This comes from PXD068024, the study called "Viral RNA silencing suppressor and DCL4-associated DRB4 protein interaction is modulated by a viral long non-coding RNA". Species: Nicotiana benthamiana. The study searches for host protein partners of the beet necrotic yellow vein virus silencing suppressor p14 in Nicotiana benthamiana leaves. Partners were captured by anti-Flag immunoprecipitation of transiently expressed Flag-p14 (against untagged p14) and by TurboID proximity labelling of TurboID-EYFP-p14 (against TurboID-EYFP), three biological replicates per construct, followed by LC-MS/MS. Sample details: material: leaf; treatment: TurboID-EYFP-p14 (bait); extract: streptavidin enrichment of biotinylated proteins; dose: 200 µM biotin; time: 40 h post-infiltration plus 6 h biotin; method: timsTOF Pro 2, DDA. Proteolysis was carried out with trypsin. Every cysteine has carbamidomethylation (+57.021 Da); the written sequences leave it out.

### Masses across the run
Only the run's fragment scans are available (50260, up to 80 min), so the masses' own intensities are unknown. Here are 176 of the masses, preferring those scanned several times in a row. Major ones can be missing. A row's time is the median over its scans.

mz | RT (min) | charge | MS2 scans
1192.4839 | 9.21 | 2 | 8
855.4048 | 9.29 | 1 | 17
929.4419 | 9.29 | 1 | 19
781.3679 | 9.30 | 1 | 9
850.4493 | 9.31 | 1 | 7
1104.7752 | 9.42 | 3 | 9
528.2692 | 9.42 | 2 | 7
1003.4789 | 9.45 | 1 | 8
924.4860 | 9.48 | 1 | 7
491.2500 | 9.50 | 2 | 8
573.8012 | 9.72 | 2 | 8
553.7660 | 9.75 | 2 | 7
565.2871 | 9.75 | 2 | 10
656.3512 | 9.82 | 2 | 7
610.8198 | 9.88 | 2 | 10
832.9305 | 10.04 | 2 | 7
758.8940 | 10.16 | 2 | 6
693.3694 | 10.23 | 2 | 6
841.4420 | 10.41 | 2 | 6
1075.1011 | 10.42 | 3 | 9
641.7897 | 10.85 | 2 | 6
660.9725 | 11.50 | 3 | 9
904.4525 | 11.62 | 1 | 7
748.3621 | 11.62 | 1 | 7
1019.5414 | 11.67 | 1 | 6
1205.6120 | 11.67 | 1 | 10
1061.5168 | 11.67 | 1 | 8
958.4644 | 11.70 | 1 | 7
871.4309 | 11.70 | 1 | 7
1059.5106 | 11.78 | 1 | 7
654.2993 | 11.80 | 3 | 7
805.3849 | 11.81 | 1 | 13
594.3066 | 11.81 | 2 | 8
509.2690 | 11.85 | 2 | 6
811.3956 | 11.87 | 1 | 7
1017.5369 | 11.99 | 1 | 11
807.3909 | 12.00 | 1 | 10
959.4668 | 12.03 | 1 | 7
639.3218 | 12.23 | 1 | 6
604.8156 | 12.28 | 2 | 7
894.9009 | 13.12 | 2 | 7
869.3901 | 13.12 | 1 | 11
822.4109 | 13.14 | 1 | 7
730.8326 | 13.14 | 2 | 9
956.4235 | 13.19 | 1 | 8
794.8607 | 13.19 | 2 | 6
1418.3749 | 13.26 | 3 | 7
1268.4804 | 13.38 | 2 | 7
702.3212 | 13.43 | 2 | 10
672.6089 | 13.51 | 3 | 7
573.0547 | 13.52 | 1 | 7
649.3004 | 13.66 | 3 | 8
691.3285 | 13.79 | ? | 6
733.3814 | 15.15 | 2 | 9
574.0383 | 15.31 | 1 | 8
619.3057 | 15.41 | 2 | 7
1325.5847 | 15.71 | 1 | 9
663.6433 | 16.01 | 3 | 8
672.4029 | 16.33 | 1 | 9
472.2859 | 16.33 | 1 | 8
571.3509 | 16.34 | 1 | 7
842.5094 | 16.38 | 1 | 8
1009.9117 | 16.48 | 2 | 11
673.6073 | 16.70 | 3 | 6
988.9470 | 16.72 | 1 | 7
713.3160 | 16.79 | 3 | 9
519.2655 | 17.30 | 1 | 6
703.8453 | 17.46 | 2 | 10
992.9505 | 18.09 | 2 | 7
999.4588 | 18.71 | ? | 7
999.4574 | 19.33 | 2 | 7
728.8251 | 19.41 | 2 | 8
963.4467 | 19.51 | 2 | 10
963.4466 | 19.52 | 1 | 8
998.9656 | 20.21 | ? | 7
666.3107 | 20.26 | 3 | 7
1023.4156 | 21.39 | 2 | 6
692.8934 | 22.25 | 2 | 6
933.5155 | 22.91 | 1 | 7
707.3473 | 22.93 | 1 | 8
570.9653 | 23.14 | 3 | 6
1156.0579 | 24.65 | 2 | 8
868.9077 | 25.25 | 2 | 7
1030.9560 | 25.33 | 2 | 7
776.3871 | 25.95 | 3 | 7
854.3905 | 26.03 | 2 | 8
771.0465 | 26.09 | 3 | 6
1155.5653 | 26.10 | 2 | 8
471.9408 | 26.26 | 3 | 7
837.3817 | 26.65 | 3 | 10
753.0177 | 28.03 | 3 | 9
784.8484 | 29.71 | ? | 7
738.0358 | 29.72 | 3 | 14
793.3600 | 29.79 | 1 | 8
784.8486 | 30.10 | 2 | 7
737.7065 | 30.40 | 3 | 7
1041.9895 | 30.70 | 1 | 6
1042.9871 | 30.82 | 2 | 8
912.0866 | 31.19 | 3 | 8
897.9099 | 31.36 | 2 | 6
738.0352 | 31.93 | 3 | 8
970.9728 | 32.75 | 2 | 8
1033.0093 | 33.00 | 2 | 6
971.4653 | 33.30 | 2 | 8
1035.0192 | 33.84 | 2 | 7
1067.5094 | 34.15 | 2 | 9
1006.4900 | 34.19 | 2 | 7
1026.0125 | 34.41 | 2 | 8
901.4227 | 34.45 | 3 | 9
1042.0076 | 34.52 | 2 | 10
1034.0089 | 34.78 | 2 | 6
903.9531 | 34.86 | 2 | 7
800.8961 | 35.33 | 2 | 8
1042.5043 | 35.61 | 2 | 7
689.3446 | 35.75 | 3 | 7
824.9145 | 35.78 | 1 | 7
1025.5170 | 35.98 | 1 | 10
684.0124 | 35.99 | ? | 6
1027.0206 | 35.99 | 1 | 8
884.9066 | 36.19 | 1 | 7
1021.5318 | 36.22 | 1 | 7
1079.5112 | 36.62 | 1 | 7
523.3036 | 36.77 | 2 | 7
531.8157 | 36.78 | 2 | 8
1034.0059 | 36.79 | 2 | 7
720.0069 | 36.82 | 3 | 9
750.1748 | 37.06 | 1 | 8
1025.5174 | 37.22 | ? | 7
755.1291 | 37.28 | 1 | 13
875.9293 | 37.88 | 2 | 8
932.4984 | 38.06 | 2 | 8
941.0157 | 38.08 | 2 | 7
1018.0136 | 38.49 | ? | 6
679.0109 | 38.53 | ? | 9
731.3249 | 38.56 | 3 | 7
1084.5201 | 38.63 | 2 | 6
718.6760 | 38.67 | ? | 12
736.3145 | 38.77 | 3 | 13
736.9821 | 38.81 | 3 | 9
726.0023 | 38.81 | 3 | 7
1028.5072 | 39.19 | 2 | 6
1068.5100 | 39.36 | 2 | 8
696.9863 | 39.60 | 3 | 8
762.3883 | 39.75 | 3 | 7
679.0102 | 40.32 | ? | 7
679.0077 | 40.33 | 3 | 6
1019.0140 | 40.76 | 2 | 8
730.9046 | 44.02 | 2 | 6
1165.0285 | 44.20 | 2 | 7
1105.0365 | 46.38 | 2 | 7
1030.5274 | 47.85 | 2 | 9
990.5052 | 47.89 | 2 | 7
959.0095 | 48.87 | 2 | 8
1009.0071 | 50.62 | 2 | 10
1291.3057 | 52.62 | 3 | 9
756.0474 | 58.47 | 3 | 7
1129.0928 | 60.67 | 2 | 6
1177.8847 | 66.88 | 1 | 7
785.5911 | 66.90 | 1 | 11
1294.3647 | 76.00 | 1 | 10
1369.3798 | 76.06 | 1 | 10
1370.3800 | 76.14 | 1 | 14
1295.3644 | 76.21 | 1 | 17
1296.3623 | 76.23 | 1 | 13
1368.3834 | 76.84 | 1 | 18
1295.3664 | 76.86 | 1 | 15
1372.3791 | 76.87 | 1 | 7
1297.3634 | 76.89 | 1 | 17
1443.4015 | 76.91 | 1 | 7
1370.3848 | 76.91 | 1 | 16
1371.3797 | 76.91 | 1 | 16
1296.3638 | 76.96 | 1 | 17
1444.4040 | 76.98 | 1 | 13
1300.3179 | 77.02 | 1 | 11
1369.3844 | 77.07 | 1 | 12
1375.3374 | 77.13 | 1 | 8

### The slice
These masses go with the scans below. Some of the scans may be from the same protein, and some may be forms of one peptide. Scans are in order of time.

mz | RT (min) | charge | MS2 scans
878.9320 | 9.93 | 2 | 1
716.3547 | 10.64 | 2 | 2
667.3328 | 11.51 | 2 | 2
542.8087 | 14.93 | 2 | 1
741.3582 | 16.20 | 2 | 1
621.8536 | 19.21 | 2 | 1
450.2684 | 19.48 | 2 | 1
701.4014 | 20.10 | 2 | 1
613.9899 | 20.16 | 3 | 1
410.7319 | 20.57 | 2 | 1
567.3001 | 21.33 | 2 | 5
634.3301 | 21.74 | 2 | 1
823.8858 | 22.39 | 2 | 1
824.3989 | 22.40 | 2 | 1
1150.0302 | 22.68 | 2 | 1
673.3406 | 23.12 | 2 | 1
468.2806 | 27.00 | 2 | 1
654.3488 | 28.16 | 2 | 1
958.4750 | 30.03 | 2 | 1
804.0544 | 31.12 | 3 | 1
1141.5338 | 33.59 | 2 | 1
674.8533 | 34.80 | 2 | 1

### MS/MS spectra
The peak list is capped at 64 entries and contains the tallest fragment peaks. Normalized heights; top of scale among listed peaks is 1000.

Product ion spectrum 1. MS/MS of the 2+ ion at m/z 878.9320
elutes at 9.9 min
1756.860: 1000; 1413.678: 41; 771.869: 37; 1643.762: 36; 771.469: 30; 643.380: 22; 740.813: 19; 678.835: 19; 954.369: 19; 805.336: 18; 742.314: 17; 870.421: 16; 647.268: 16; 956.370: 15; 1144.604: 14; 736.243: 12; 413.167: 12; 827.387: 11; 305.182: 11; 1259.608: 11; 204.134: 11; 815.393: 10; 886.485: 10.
Ions assigned: 204.134 is y2 +GK; 305.182 is y3 +T; 643.380 is y6 +PQI; 771.469 is y7 +K; 886.485 is y8 +D; 1144.604 is y10 +EE; 1259.608 is y11 +D; 678.835 is y12^2+ +P; 1413.678 is y13 +G; 771.869 is y14^2+ +E; 1643.762 is y15 +T; 742.314 is b7; 870.421 is parent-NH3^2+; 1756.860 is parent
Proposed sequence: ITEGPDEEDKPQITGK
Certainty: 99%
Source protein: Enhancer of mRNA-decapping protein 4-like isoform X1 (LOC104229453, A0A1U7WSX2, Nicotiana sylvestris)

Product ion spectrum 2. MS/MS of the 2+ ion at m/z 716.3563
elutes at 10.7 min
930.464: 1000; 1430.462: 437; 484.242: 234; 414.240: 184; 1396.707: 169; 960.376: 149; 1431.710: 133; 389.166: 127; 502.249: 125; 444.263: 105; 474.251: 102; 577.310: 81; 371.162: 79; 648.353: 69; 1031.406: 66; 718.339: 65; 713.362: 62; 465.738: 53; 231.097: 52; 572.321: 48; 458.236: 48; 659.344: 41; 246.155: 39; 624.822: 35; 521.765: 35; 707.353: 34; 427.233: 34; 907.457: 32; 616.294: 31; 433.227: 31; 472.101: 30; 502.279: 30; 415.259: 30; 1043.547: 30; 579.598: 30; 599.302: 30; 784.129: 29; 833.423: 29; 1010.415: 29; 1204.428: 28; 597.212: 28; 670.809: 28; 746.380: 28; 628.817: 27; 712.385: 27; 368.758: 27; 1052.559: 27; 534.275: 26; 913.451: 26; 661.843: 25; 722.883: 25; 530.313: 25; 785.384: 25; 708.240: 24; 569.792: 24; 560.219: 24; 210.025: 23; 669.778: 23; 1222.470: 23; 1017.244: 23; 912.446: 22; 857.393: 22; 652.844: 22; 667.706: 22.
Ions assigned: 444.263 is y4; 572.321 is y6 +GA; 659.344 is y7 +S; 746.380 is y8 +S; 833.423 is y9 +S; 930.464 is y10 +P; 465.738 is y10^2+; 1043.547 is y11 +L; 389.166 is b4; 502.249 is b5 +L; 599.302 is b6 +P; 427.233 is y4-NH3; 912.446 is y10-H2O; 913.451 is y10-NH3; 628.817 is y13-NH3^2+; 371.162 is b4-H2O; 484.242 is b5-H2O; 707.353 is parent-H2O^2+; 1431.710 is parent; 231.097 is internal TE
Proposed sequence: SATELPSSSGAPATR
Certainty: 99%
Source protein: Translocase of chloroplast 120, chloroplastic-like (LOC104219065, A0A1U7VNN6, Nicotiana sylvestris)

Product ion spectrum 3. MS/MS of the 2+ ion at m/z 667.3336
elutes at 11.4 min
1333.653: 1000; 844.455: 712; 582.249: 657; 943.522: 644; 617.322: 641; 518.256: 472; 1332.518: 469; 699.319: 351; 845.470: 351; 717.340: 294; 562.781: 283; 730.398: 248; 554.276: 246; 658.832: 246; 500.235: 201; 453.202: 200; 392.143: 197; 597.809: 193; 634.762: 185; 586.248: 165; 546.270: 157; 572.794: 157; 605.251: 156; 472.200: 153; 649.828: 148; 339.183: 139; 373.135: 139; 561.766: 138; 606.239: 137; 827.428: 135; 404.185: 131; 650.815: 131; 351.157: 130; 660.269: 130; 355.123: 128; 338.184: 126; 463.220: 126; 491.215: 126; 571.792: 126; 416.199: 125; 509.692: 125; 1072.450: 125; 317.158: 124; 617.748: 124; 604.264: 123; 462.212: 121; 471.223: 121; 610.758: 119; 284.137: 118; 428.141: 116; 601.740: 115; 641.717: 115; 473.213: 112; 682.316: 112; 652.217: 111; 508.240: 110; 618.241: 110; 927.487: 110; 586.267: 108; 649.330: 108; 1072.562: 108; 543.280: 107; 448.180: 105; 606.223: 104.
Ions assigned: 518.256 is y4; 617.322 is y5 +V; 730.398 is y6 +I; 844.455 is y7 +N; 943.522 is y8 +V; 1072.562 is y9 +E; 604.264 is b6; 717.340 is b7 +I; 827.428 is y7-NH3; 571.792 is y10-NH3^2+; 373.135 is b4-H2O; 472.200 is b5-H2O; 586.248 is b6-H2O; 699.319 is b7-H2O; 658.832 is parent-NH3^2+; 1333.653 is parent
Proposed sequence: SSSEVNIVNEQK
Certainty: 99%
Source protein: Enhancer of mRNA-decapping protein 4-like isoform X1 (LOC104229453, A0A1U7WSX2, Nicotiana sylvestris)

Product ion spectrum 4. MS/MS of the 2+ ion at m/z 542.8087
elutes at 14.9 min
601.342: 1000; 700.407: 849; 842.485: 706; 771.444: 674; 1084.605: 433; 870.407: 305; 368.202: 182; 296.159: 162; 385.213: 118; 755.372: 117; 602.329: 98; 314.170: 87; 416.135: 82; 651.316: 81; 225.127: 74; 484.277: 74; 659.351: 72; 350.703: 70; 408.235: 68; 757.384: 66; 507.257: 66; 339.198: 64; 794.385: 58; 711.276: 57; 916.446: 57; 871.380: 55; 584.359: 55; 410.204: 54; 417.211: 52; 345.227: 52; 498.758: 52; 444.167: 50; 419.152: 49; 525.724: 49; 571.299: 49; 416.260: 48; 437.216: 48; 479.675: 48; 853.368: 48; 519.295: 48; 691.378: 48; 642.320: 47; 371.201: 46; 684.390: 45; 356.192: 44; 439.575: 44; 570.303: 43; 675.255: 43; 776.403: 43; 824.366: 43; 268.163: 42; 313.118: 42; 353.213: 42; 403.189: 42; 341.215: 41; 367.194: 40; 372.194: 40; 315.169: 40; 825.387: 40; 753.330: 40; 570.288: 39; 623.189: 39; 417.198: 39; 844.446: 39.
Ions assigned: 345.227 is y3 +VAR; 416.260 is y4 +A; 601.342 is y6 +GQ; 700.407 is y7 +V; 350.703 is y7^2+; 771.444 is y8 +A; 842.485 is y9 +A; 314.170 is b3 +ELA; 385.213 is b4 +A; 484.277 is b5 +V; 225.127 is b2-H2O; 296.159 is b3-H2O; 367.194 is b4-H2O; 1084.605 is parent; 356.192 is internal AVGQ
Proposed sequence: ELAAVGQAVAR
Certainty: 99%
Source protein: Enhancer of mRNA-decapping protein 4-like isoform X1 (LOC104229453, A0A1U7WSX2, Nicotiana sylvestris)

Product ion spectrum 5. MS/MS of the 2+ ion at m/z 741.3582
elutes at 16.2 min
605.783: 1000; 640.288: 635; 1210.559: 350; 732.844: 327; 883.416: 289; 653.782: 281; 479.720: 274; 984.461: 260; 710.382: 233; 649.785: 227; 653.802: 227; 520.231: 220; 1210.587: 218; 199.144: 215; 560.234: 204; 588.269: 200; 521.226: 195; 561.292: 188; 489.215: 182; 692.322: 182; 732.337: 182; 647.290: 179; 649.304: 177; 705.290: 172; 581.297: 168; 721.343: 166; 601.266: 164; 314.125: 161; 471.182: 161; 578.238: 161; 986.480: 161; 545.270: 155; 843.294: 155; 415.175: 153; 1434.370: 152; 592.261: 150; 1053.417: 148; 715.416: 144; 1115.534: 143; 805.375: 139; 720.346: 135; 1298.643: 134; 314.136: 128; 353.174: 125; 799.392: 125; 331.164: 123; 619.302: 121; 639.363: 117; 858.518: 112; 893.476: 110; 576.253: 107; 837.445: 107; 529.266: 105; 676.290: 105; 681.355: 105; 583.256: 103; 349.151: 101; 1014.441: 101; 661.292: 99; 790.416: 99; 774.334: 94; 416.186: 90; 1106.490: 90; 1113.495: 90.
Ions assigned: 520.231 is y4; 619.302 is y5 +V; 720.346 is y6 +T; 883.416 is y7 +Y; 984.461 is y8 +T; 1113.495 is y9 +E; 1210.559 is y10 +P; 605.783 is y10^2+; 649.304 is y11^2+ +S; 640.288 is y11-H2O^2+; 581.297 is b6-H2O; 732.844 is parent-NH3^2+; 314.136 is internal SPE; 592.261 is internal PETYT
Proposed sequence: ALSPETYTVEESR
Certainty: 99%
Source protein: Enhancer of mRNA-decapping protein 4-like isoform X1 (LOC104229453, A0A1U7WSX2, Nicotiana sylvestris)

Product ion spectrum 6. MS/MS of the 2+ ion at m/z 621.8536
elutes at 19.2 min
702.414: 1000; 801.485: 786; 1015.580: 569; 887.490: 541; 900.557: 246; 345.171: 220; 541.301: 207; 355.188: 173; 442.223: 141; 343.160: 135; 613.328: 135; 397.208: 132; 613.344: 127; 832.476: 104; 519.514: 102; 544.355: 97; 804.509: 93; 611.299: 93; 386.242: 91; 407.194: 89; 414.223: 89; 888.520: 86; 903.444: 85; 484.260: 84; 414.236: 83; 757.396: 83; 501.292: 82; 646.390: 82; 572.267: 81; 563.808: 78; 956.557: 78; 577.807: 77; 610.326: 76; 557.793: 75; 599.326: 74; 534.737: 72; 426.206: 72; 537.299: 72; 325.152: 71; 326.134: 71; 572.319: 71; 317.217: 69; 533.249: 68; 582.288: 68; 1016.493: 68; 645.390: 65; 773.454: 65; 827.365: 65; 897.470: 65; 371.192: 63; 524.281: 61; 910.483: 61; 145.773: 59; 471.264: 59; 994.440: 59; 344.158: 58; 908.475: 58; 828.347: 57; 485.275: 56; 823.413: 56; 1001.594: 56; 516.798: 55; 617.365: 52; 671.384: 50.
Ions assigned: 317.217 is y3 +GIK; 544.355 is y5 +VQ; 645.390 is y6 +T; 702.414 is y7 +G; 801.485 is y8 +V; 900.557 is y9 +V; 1015.580 is y10 +D; 572.319 is y11^2+ +Q; 343.160 is b3 +VQD; 442.223 is b4 +V; 541.301 is b5 +V; 563.808 is y11-NH3^2+; 325.152 is b3-H2O; 326.134 is b3-NH3; 524.281 is b5-NH3; 908.475 is b9-H2O; 414.236 is a4; 613.344 is parent-NH3^2+; 371.192 is internal DVVG
Proposed sequence: VQDVVGTVQGIK
Certainty: 99%
Source protein: Translocase of chloroplast 120, chloroplastic-like (LOC104219065, A0A1U7VNN6, Nicotiana sylvestris)

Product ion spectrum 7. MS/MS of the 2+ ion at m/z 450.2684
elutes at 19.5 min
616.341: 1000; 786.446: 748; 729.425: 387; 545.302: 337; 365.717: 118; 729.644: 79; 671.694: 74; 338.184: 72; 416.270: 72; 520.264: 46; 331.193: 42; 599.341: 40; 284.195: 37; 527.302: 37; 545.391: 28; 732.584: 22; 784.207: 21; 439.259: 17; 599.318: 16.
Ions assigned: 545.302 is y4; 616.341 is y5 +A; 729.425 is y6 +L; 786.446 is y7 +G; 284.195 is b3 +LGL; 599.318 is y5-NH3
Proposed sequence: LGLAEQLR
Certainty: 99%
Source protein: Translocase of chloroplast 120, chloroplastic-like (LOC104219065, A0A1U7VNN6, Nicotiana sylvestris)

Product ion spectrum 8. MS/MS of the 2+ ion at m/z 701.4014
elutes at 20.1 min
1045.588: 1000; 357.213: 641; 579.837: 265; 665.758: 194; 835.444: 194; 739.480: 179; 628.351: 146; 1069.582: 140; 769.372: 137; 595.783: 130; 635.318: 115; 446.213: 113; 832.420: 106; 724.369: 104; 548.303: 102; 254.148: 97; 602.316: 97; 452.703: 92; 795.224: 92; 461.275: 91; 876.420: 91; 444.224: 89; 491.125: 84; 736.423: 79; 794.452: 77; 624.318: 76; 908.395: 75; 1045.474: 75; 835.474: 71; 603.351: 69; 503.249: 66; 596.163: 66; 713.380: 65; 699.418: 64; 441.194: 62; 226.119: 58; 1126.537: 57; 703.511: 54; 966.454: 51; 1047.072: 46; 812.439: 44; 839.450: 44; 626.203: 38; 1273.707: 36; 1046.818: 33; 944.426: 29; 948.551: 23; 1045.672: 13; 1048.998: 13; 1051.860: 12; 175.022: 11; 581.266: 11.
Ions assigned: 461.275 is y4; 548.303 is y5 +S; 835.444 is y8 +SLS; 948.551 is y9 +I; 1045.588 is y10 +P; 579.837 is y11^2+ +I; 357.213 is b3 +DKI; 1069.582 is b10; 628.351 is b12^2+ +VS; 226.119 is b2-H2O
Proposed sequence: DKIPISLSSQVSK
Certainty: 99%
Source protein: Translocase of chloroplast 120, chloroplastic-like (LOC104219065, A0A1U7VNN6, Nicotiana sylvestris)

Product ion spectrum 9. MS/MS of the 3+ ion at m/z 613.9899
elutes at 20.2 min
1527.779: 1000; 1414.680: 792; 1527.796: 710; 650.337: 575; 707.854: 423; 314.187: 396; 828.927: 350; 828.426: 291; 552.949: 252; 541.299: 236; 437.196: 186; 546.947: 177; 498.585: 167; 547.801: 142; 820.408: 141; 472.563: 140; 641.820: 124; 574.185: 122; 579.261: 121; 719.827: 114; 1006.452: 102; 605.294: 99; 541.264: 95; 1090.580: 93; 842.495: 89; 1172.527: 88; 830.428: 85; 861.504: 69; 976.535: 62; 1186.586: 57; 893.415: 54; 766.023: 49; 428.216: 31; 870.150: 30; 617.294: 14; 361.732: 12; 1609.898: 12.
Ions assigned: 650.337 is y11^2+; 1414.680 is y12 +D; 707.854 is y12^2+; 1527.779 is y13 +L; 828.426 is y14^2+ +Q; 541.299 is b5; 641.820 is y11-NH3^2+; 828.927 is y14^2+ M+1
Proposed sequence: ALQLDPNNDSIKENIR
Certainty: 80%
Source protein: Small glutamine-rich tetratricopeptide repeat-containing protein isoform X1 (LOC104227878, A0A1U7WMN5, Nicotiana sylvestris), if the peptide is right

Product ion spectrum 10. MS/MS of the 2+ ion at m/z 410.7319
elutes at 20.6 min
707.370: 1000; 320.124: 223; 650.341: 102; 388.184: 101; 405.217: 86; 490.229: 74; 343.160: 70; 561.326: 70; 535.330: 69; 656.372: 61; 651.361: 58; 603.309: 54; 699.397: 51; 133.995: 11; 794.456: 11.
Ions assigned: 535.330 is y5; 650.341 is y6 +D; 707.370 is y7 +G; 490.229 is b5; 603.309 is b6 +L; 320.124 is internal GDF
Proposed sequence: LGDFGLAK
Certainty: 85%
Next best: IGDFGIAK (confidence 5%); IGDFGLAK (confidence 5%)
Source protein: Serine/threonine-protein kinase Nek6-like (LOC104239687, A0A1U7XKV3, Nicotiana sylvestris)

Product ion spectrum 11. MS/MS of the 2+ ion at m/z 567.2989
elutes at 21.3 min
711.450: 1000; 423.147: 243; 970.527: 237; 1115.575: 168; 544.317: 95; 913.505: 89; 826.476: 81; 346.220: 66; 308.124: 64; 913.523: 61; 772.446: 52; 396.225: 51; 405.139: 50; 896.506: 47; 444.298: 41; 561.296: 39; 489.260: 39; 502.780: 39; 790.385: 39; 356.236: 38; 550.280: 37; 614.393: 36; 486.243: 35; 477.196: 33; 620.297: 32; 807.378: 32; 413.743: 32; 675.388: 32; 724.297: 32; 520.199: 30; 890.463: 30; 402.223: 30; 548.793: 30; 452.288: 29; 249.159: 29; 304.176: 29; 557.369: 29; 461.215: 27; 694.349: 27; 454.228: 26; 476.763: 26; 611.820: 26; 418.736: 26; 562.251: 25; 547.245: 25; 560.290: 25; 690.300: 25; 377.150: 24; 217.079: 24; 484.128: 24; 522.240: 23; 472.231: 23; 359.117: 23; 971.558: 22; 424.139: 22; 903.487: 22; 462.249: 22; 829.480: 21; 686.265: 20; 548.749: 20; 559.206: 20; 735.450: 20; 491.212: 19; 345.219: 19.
Ions assigned: 345.219 is y3 +LGR; 444.298 is y4 +V; 557.369 is y5 +L; 614.393 is y6 +G; 711.450 is y7 +P; 356.236 is y7^2+; 826.476 is y8 +D; 413.743 is y8^2+; 913.505 is y9 +S; 970.527 is y10 +G; 308.124 is b3 +YGS; 423.147 is b4 +D; 520.199 is b5 +P; 690.300 is b7 +GL; 476.763 is y10-H2O^2+; 405.139 is b4-H2O; 559.206 is b6-H2O
Proposed sequence: YGSDPGLVLGR
Certainty: 99%
Source protein: Enhancer of mRNA-decapping protein 4-like isoform X1 (LOC104229453, A0A1U7WSX2, Nicotiana sylvestris)

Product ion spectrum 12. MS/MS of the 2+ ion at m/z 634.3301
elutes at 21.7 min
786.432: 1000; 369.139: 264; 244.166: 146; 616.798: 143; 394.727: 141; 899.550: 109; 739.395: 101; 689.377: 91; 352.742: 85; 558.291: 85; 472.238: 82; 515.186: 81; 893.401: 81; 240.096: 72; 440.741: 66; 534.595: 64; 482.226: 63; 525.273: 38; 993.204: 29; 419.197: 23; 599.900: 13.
Ions assigned: 244.166 is y2 +PK; 689.377 is y7; 786.432 is y8 +P; 240.096 is b2 +[-17.0265]-QQ; 369.139 is b3 +E; 482.226 is b4 +L; 472.238 is y5-NH3; 558.291 is y6-H2O
Proposed sequence: [-17.0265]-QQELPLSSSAPK
Certainty: 90%
Source protein: Enhancer of mRNA-decapping protein 4-like isoform X1 (LOC104229453, A0A1U7WSX2, Nicotiana sylvestris)

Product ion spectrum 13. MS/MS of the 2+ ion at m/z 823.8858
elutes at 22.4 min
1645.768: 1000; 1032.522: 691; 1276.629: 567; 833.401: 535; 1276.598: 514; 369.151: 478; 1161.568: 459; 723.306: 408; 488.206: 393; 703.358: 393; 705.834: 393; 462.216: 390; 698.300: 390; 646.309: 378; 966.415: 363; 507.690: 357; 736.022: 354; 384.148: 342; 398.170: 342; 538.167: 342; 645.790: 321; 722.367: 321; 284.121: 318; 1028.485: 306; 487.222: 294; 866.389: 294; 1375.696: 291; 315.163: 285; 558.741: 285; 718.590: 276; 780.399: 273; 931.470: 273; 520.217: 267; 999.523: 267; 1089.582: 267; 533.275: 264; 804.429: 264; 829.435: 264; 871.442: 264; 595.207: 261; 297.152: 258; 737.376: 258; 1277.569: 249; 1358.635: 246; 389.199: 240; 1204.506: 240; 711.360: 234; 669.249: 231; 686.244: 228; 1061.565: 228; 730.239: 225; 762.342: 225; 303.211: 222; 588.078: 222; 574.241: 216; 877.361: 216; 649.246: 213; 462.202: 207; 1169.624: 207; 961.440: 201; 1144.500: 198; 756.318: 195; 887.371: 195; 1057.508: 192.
Ions assigned: 462.216 is y4; 703.358 is y6 +LQ; 931.470 is y8 +VE; 1032.522 is y9 +T; 1161.568 is y10 +E; 1276.598 is y11 +D; 1057.508 is b10; 1358.635 is y12-NH3; 698.300 is b7-H2O
Proposed sequence: N[+0.9840]GVVDETVELQAEDK
Certainty: 90%
Source protein: Translocase of chloroplast 120, chloroplastic-like (LOC104219065, A0A1U7VNN6, Nicotiana sylvestris)

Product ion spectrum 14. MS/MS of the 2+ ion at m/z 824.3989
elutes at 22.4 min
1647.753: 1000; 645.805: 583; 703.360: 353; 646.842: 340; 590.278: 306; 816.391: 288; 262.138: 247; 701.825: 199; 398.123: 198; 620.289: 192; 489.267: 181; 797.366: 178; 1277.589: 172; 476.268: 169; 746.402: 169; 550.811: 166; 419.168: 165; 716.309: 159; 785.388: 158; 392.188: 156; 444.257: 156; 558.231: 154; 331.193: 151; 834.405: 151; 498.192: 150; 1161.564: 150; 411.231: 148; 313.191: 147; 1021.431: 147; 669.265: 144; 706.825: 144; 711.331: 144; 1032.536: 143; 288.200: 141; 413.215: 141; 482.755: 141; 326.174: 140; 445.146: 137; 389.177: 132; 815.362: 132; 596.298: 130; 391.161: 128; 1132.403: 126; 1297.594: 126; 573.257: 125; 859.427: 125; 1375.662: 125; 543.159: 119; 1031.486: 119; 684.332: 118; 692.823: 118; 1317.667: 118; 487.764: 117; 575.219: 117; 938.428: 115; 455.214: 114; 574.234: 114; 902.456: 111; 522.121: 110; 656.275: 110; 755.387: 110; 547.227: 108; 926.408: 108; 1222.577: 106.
Ions assigned: 262.138 is y2 +DK; 590.278 is y5 +QAE; 703.360 is y6 +L; 1032.536 is y9 +TVE; 1161.564 is y10 +E; 1375.662 is y12 +VD; 716.309 is b7; 573.257 is y5-NH3; 797.366 is b8-H2O; 926.408 is b9-H2O
Proposed sequence: N[+0.9840]GVVDETVELQAEDK selected as M+1
Certainty: 75%
Next best: NGVVDETVELQAEDK selected as M+2 (confidence 10%)
Source protein: Translocase of chloroplast 120, chloroplastic-like (LOC104219065, A0A1U7VNN6, Nicotiana sylvestris)

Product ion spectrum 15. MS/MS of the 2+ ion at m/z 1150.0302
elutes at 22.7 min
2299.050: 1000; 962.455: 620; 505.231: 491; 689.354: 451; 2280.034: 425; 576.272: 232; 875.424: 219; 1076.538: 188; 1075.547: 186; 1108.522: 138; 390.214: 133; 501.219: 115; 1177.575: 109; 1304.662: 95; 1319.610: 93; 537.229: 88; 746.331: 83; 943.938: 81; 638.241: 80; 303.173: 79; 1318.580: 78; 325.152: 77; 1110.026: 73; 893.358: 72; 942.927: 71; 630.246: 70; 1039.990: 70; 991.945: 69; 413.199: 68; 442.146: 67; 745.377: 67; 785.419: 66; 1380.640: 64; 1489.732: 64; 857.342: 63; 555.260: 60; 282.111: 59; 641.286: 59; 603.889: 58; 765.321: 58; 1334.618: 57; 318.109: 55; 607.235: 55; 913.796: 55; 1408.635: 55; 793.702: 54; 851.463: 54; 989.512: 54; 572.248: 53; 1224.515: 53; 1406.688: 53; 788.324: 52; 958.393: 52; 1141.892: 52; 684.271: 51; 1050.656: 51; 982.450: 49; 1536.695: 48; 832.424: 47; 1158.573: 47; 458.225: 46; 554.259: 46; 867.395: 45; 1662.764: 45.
Ions assigned: 303.173 is y2 +QR; 390.214 is y3 +S; 505.231 is y4 +D; 576.272 is y5 +A; 689.354 is y6 +L; 875.424 is y8 +GE; 962.455 is y9 +S; 1075.547 is y10 +L; 1304.662 is y12 +QT; 942.927 is y18^2+; 746.331 is b8; 893.358 is b9 +M[+15.9949]; 1158.573 is y11-H2O; 554.259 is b6-H2O; 641.286 is b7-H2O; 1318.580 is b13-H2O; 555.260 is b6-H2O M+1
Proposed sequence: DAINSASSM[+15.9949]TQTLSGELADSQR selected as M+1
Certainty: 98%
Source protein: Enhancer of mRNA-decapping protein 4-like isoform X1 (LOC104229453, A0A1U7WSX2, Nicotiana sylvestris)

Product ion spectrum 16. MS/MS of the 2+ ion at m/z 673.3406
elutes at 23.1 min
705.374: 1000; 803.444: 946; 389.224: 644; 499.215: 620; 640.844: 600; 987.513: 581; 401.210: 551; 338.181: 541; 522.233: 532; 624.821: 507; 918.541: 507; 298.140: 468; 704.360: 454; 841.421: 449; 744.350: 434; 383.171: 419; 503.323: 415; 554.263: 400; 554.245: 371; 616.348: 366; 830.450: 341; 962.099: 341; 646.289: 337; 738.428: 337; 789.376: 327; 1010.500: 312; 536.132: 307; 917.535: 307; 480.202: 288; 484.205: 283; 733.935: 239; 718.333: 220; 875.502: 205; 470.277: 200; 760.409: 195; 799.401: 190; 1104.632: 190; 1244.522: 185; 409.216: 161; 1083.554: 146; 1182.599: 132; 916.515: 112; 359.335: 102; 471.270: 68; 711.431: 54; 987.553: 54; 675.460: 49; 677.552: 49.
Ions assigned: 470.277 is y4; 704.360 is y6 +FS; 803.444 is y7 +V; 916.515 is y8 +L; 789.376 is b7
Proposed sequence: ADQDLVFSPTPR
Certainty: 90%
Source protein: RNA helicase (LOC104238425, A0A1U7XVU0, Nicotiana sylvestris)

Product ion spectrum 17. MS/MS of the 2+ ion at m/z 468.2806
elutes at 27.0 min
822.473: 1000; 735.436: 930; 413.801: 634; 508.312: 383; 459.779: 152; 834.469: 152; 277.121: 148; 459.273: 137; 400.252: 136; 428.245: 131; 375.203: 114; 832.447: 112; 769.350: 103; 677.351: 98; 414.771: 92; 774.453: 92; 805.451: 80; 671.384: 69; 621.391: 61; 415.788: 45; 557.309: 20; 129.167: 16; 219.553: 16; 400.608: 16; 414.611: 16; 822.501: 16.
Ions assigned: 508.312 is y4; 621.391 is y5 +I; 735.436 is y6 +N; 822.473 is y7 +S; 428.245 is b4; 805.451 is y7-NH3; 557.309 is b5-H2O; 671.384 is b6-NH3; 400.252 is a4; 459.273 is parent-H2O^2+; 375.203 is internal NIF; 459.779 is parent-H2O^2+ M+1
Proposed sequence: LSNIFLTK
Certainty: 50%
Next best: LSNIFITK (confidence 50%)
Source protein: Serine/threonine-protein kinase Nek6-like (LOC104239687, A0A1U7XKV3, Nicotiana sylvestris)

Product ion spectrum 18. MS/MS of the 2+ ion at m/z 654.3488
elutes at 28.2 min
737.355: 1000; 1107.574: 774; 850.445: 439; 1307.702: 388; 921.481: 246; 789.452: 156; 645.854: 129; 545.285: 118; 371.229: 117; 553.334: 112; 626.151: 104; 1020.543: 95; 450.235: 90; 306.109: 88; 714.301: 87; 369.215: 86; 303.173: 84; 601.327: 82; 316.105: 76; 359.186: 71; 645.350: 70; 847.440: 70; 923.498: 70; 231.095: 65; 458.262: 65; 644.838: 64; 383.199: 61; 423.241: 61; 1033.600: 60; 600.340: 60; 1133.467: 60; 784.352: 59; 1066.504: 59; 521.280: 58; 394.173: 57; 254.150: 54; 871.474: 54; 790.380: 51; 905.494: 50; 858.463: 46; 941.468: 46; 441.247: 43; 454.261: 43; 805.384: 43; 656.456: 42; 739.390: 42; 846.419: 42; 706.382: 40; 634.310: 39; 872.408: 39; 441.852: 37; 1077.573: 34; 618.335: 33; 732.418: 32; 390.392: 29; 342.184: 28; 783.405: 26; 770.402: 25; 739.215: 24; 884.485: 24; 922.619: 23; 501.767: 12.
Ions assigned: 303.173 is y2 +QR; 521.280 is y4 +AF; 737.355 is y6 +SE; 850.445 is y7 +I; 921.481 is y8 +A; 1020.543 is y9 +V; 1107.574 is y10 +S; 458.262 is b5; 858.463 is b9; 501.767 is y9-H2O^2+; 545.285 is y10-H2O^2+; 369.215 is b4-H2O; 553.334 is b6-H2O; 645.350 is parent-H2O^2+; 371.229 is internal SVAI
Proposed sequence: TVSVAISEAFQR
Certainty: 99%
Source protein: Enhancer of mRNA-decapping protein 4-like isoform X1 (LOC104229453, A0A1U7WSX2, Nicotiana sylvestris)

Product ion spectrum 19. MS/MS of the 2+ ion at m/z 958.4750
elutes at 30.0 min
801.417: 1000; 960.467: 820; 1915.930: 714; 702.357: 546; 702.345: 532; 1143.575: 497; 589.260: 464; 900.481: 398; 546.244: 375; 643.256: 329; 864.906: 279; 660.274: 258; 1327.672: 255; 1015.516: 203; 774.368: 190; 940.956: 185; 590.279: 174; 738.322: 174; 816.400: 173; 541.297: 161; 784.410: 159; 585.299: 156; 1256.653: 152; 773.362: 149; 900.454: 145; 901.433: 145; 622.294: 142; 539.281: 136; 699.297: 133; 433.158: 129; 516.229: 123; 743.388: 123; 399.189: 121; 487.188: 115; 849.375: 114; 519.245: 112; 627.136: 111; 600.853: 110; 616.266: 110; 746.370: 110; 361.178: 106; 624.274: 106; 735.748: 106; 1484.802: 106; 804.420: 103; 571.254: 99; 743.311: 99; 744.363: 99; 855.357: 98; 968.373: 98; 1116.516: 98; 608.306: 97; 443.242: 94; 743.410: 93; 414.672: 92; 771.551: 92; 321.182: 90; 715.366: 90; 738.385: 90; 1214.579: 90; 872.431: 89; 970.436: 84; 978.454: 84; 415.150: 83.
Ions assigned: 361.178 is y3 +DAR; 589.260 is y5 +NN; 702.357 is y6 +I; 801.417 is y7 +V; 900.481 is y8 +V; 1015.516 is y9 +D; 1143.575 is y10 +Q; 1256.653 is y11 +I; 433.158 is b4; 546.244 is b5 +L; 660.274 is b6 +N; 773.362 is b7 +I; 901.433 is b8 +Q; 1214.579 is b11 +DVV; 1327.672 is b12 +I; 571.254 is y5-H2O; 784.410 is y7-NH3; 415.150 is b4-H2O; 643.256 is b6-NH3; 1915.930 is parent
Proposed sequence: SESELNIQDVVINNDAR
Certainty: 99%
Source protein: Enhancer of mRNA-decapping protein 4-like isoform X1 (LOC104229453, A0A1U7WSX2, Nicotiana sylvestris)

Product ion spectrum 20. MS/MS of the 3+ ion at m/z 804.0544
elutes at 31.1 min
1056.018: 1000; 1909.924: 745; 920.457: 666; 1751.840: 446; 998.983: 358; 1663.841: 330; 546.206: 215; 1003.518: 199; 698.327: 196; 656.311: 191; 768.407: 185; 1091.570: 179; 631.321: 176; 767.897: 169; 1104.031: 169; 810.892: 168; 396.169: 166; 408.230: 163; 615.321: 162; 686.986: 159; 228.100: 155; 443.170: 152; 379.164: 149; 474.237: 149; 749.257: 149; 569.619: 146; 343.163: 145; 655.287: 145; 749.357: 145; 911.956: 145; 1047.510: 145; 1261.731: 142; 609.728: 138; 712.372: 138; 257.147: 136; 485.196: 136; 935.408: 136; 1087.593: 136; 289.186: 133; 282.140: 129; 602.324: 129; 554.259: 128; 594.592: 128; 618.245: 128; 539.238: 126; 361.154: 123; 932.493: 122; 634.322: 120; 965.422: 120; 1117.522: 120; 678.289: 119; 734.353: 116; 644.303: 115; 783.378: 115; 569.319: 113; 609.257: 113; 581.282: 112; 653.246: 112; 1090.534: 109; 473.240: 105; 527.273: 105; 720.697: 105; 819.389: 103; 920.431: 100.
Ions assigned: 1003.518 is y9; 1090.534 is y10 +S; 602.324 is y11^2+ +L; 1751.840 is y16; 1909.924 is y18 +AS; 998.983 is y19^2+ +S; 1056.018 is y20^2+ +N; 615.321 is y5-H2O; 1047.510 is y20-NH3^2+; 1104.031 is y21-NH3^2+; 282.140 is b3-H2O; 554.259 is b6-H2O; 361.154 is internal MTQ
Proposed sequence: DAINSASSMTQTLSGELADSQRK
Certainty: 90%
Source protein: Enhancer of mRNA-decapping protein 4-like isoform X1 (LOC104229453, A0A1U7WSX2, Nicotiana sylvestris)

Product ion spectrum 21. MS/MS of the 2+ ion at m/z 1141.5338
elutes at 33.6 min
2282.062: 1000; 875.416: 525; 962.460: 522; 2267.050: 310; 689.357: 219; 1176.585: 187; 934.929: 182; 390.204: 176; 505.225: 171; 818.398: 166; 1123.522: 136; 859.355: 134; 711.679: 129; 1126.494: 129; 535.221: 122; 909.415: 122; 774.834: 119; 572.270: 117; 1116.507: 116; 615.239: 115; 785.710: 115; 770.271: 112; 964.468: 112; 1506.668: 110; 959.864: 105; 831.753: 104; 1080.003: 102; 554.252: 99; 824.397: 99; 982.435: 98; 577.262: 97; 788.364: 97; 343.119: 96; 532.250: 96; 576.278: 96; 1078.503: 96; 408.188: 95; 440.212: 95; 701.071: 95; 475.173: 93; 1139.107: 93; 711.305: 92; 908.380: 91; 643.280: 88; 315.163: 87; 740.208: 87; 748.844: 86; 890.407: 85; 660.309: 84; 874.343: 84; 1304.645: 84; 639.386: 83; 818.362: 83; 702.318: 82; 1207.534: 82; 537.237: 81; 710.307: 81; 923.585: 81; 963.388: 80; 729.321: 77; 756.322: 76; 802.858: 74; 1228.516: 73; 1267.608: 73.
Compared with scan 20, the neutral mass is about 128.09 Da lighter. Shifted by that mass, divided by the ion's charge: that scan's y9 to 875.416 (y8 here), y10 to 962.460 (y9 here), y19^2+ to 934.929 (y18^2+ here).
Ions assigned: 390.204 is y3 +SQR; 576.278 is y5 +AD; 689.357 is y6 +L; 818.398 is y7 +E; 875.416 is y8 +G; 962.460 is y9 +S; 1176.585 is y11 +TL; 1304.645 is y12 +Q; 934.929 is y18^2+; 572.270 is b6; 1207.534 is b12; 554.252 is b6-H2O; 859.355 is b9-H2O; 2282.062 is parent
Proposed sequence: DAINSASSMTQTLSGELADSQR
Certainty: 99%
Source protein: Enhancer of mRNA-decapping protein 4-like isoform X1 (LOC104229453, A0A1U7WSX2, Nicotiana sylvestris)

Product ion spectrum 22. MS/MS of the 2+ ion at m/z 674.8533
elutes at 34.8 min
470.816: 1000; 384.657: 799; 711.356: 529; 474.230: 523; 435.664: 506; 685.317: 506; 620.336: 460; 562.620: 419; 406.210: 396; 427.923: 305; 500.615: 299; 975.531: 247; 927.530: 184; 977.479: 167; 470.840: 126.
Ions assigned: 406.210 is y3 +MQK; 620.336 is y5 +LT; 975.531 is y8 +NQL; 711.356 is b6-H2O
Proposed sequence: EMLNQLLTMQK
Certainty: 75%
Source protein: Enhancer of mRNA-decapping protein 4-like isoform X1 (LOC104229453, A0A1U7WSX2, Nicotiana sylvestris), if the peptide is right

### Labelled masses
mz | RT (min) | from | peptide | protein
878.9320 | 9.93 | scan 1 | ITEGPDEEDKPQITGK | Enhancer of mRNA-decapping protein 4-like isoform X1 (A0A1U7WSX2)
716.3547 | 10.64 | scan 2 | SATELPSSSGAPATR | Translocase of chloroplast 120, chloroplastic-like (A0A1U7VNN6)
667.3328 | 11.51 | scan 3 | SSSEVNIVNEQK | Enhancer of mRNA-decapping protein 4-like isoform X1 (A0A1U7WSX2)
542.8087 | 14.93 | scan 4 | ELAAVGQAVAR | Enhancer of mRNA-decapping protein 4-like isoform X1 (A0A1U7WSX2)
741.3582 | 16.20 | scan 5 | ALSPETYTVEESR | Enhancer of mRNA-decapping protein 4-like isoform X1 (A0A1U7WSX2)
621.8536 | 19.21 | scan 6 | VQDVVGTVQGIK | Translocase of chloroplast 120, chloroplastic-like (A0A1U7VNN6)
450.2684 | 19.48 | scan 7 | LGLAEQLR | Translocase of chloroplast 120, chloroplastic-like (A0A1U7VNN6)
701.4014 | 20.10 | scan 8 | DKIPISLSSQVSK | Translocase of chloroplast 120, chloroplastic-like (A0A1U7VNN6)
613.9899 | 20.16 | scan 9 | ALQLDPNNDSIKENIR (uncertain) | Small glutamine-rich tetratricopeptide repeat-containing protein isoform X1 (A0A1U7WMN5), if the peptide is right
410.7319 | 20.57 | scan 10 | LGDFGLAK | Serine/threonine-protein kinase Nek6-like (A0A1U7XKV3)
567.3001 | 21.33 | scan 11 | YGSDPGLVLGR | Enhancer of mRNA-decapping protein 4-like isoform X1 (A0A1U7WSX2)
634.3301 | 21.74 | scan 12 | [-17.0265]-QQELPLSSSAPK | Enhancer of mRNA-decapping protein 4-like isoform X1 (A0A1U7WSX2)
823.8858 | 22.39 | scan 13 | N[+0.9840]GVVDETVELQAEDK | Translocase of chloroplast 120, chloroplastic-like (A0A1U7VNN6)
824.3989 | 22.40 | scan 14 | N[+0.9840]GVVDETVELQAEDK selected as M+1 (uncertain) | Translocase of chloroplast 120, chloroplastic-like (A0A1U7VNN6)
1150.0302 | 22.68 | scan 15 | DAINSASSM[+15.9949]TQTLSGELADSQR selected as M+1 | Enhancer of mRNA-decapping protein 4-like isoform X1 (A0A1U7WSX2)
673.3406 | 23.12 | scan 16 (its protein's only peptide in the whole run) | ADQDLVFSPTPR | RNA helicase (A0A1U7XVU0) (rests on one peptide)
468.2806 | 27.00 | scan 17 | LSNIFLTK (I or L uncertain) | Serine/threonine-protein kinase Nek6-like (A0A1U7XKV3)
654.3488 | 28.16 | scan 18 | TVSVAISEAFQR | Enhancer of mRNA-decapping protein 4-like isoform X1 (A0A1U7WSX2)
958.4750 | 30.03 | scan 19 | SESELNIQDVVINNDAR | Enhancer of mRNA-decapping protein 4-like isoform X1 (A0A1U7WSX2)
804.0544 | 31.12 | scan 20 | DAINSASSMTQTLSGELADSQRK | Enhancer of mRNA-decapping protein 4-like isoform X1 (A0A1U7WSX2)
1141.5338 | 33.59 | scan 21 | DAINSASSMTQTLSGELADSQR | Enhancer of mRNA-decapping protein 4-like isoform X1 (A0A1U7WSX2)
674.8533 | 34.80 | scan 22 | EMLNQLLTMQK (uncertain) | Enhancer of mRNA-decapping protein 4-like isoform X1 (A0A1U7WSX2), if the peptide is right

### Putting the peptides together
- Scans 1, 3, 4, 5, 11, 12, 15, 18, 19, 20 and 21: 10 peptides of Enhancer of mRNA-decapping protein 4-like isoform X1 (LOC104229453, A0A1U7WSX2, Nicotiana sylvestris). These scans cover residues 223-233, 298-313, 626-637, 796-824, 879-891, 1088-1098, 1107-1118 and 1215-1237 of its 1410 residues. Scan 22 may belong here too.
- Scans 2, 6, 7, 8, 13 and 14: 5 peptides of Translocase of chloroplast 120, chloroplastic-like (LOC104219065, A0A1U7VNN6, Nicotiana sylvestris). These scans cover residues 17-31, 618-632, 721-728, 799-810 and 1183-1195 of its 1393 residues.
- Scans 10 and 17: 2 peptides of Serine/threonine-protein kinase Nek6-like (LOC104239687, A0A1U7XKV3, Nicotiana sylvestris). These scans cover residues 142-149 and 155-162 of its 650 residues.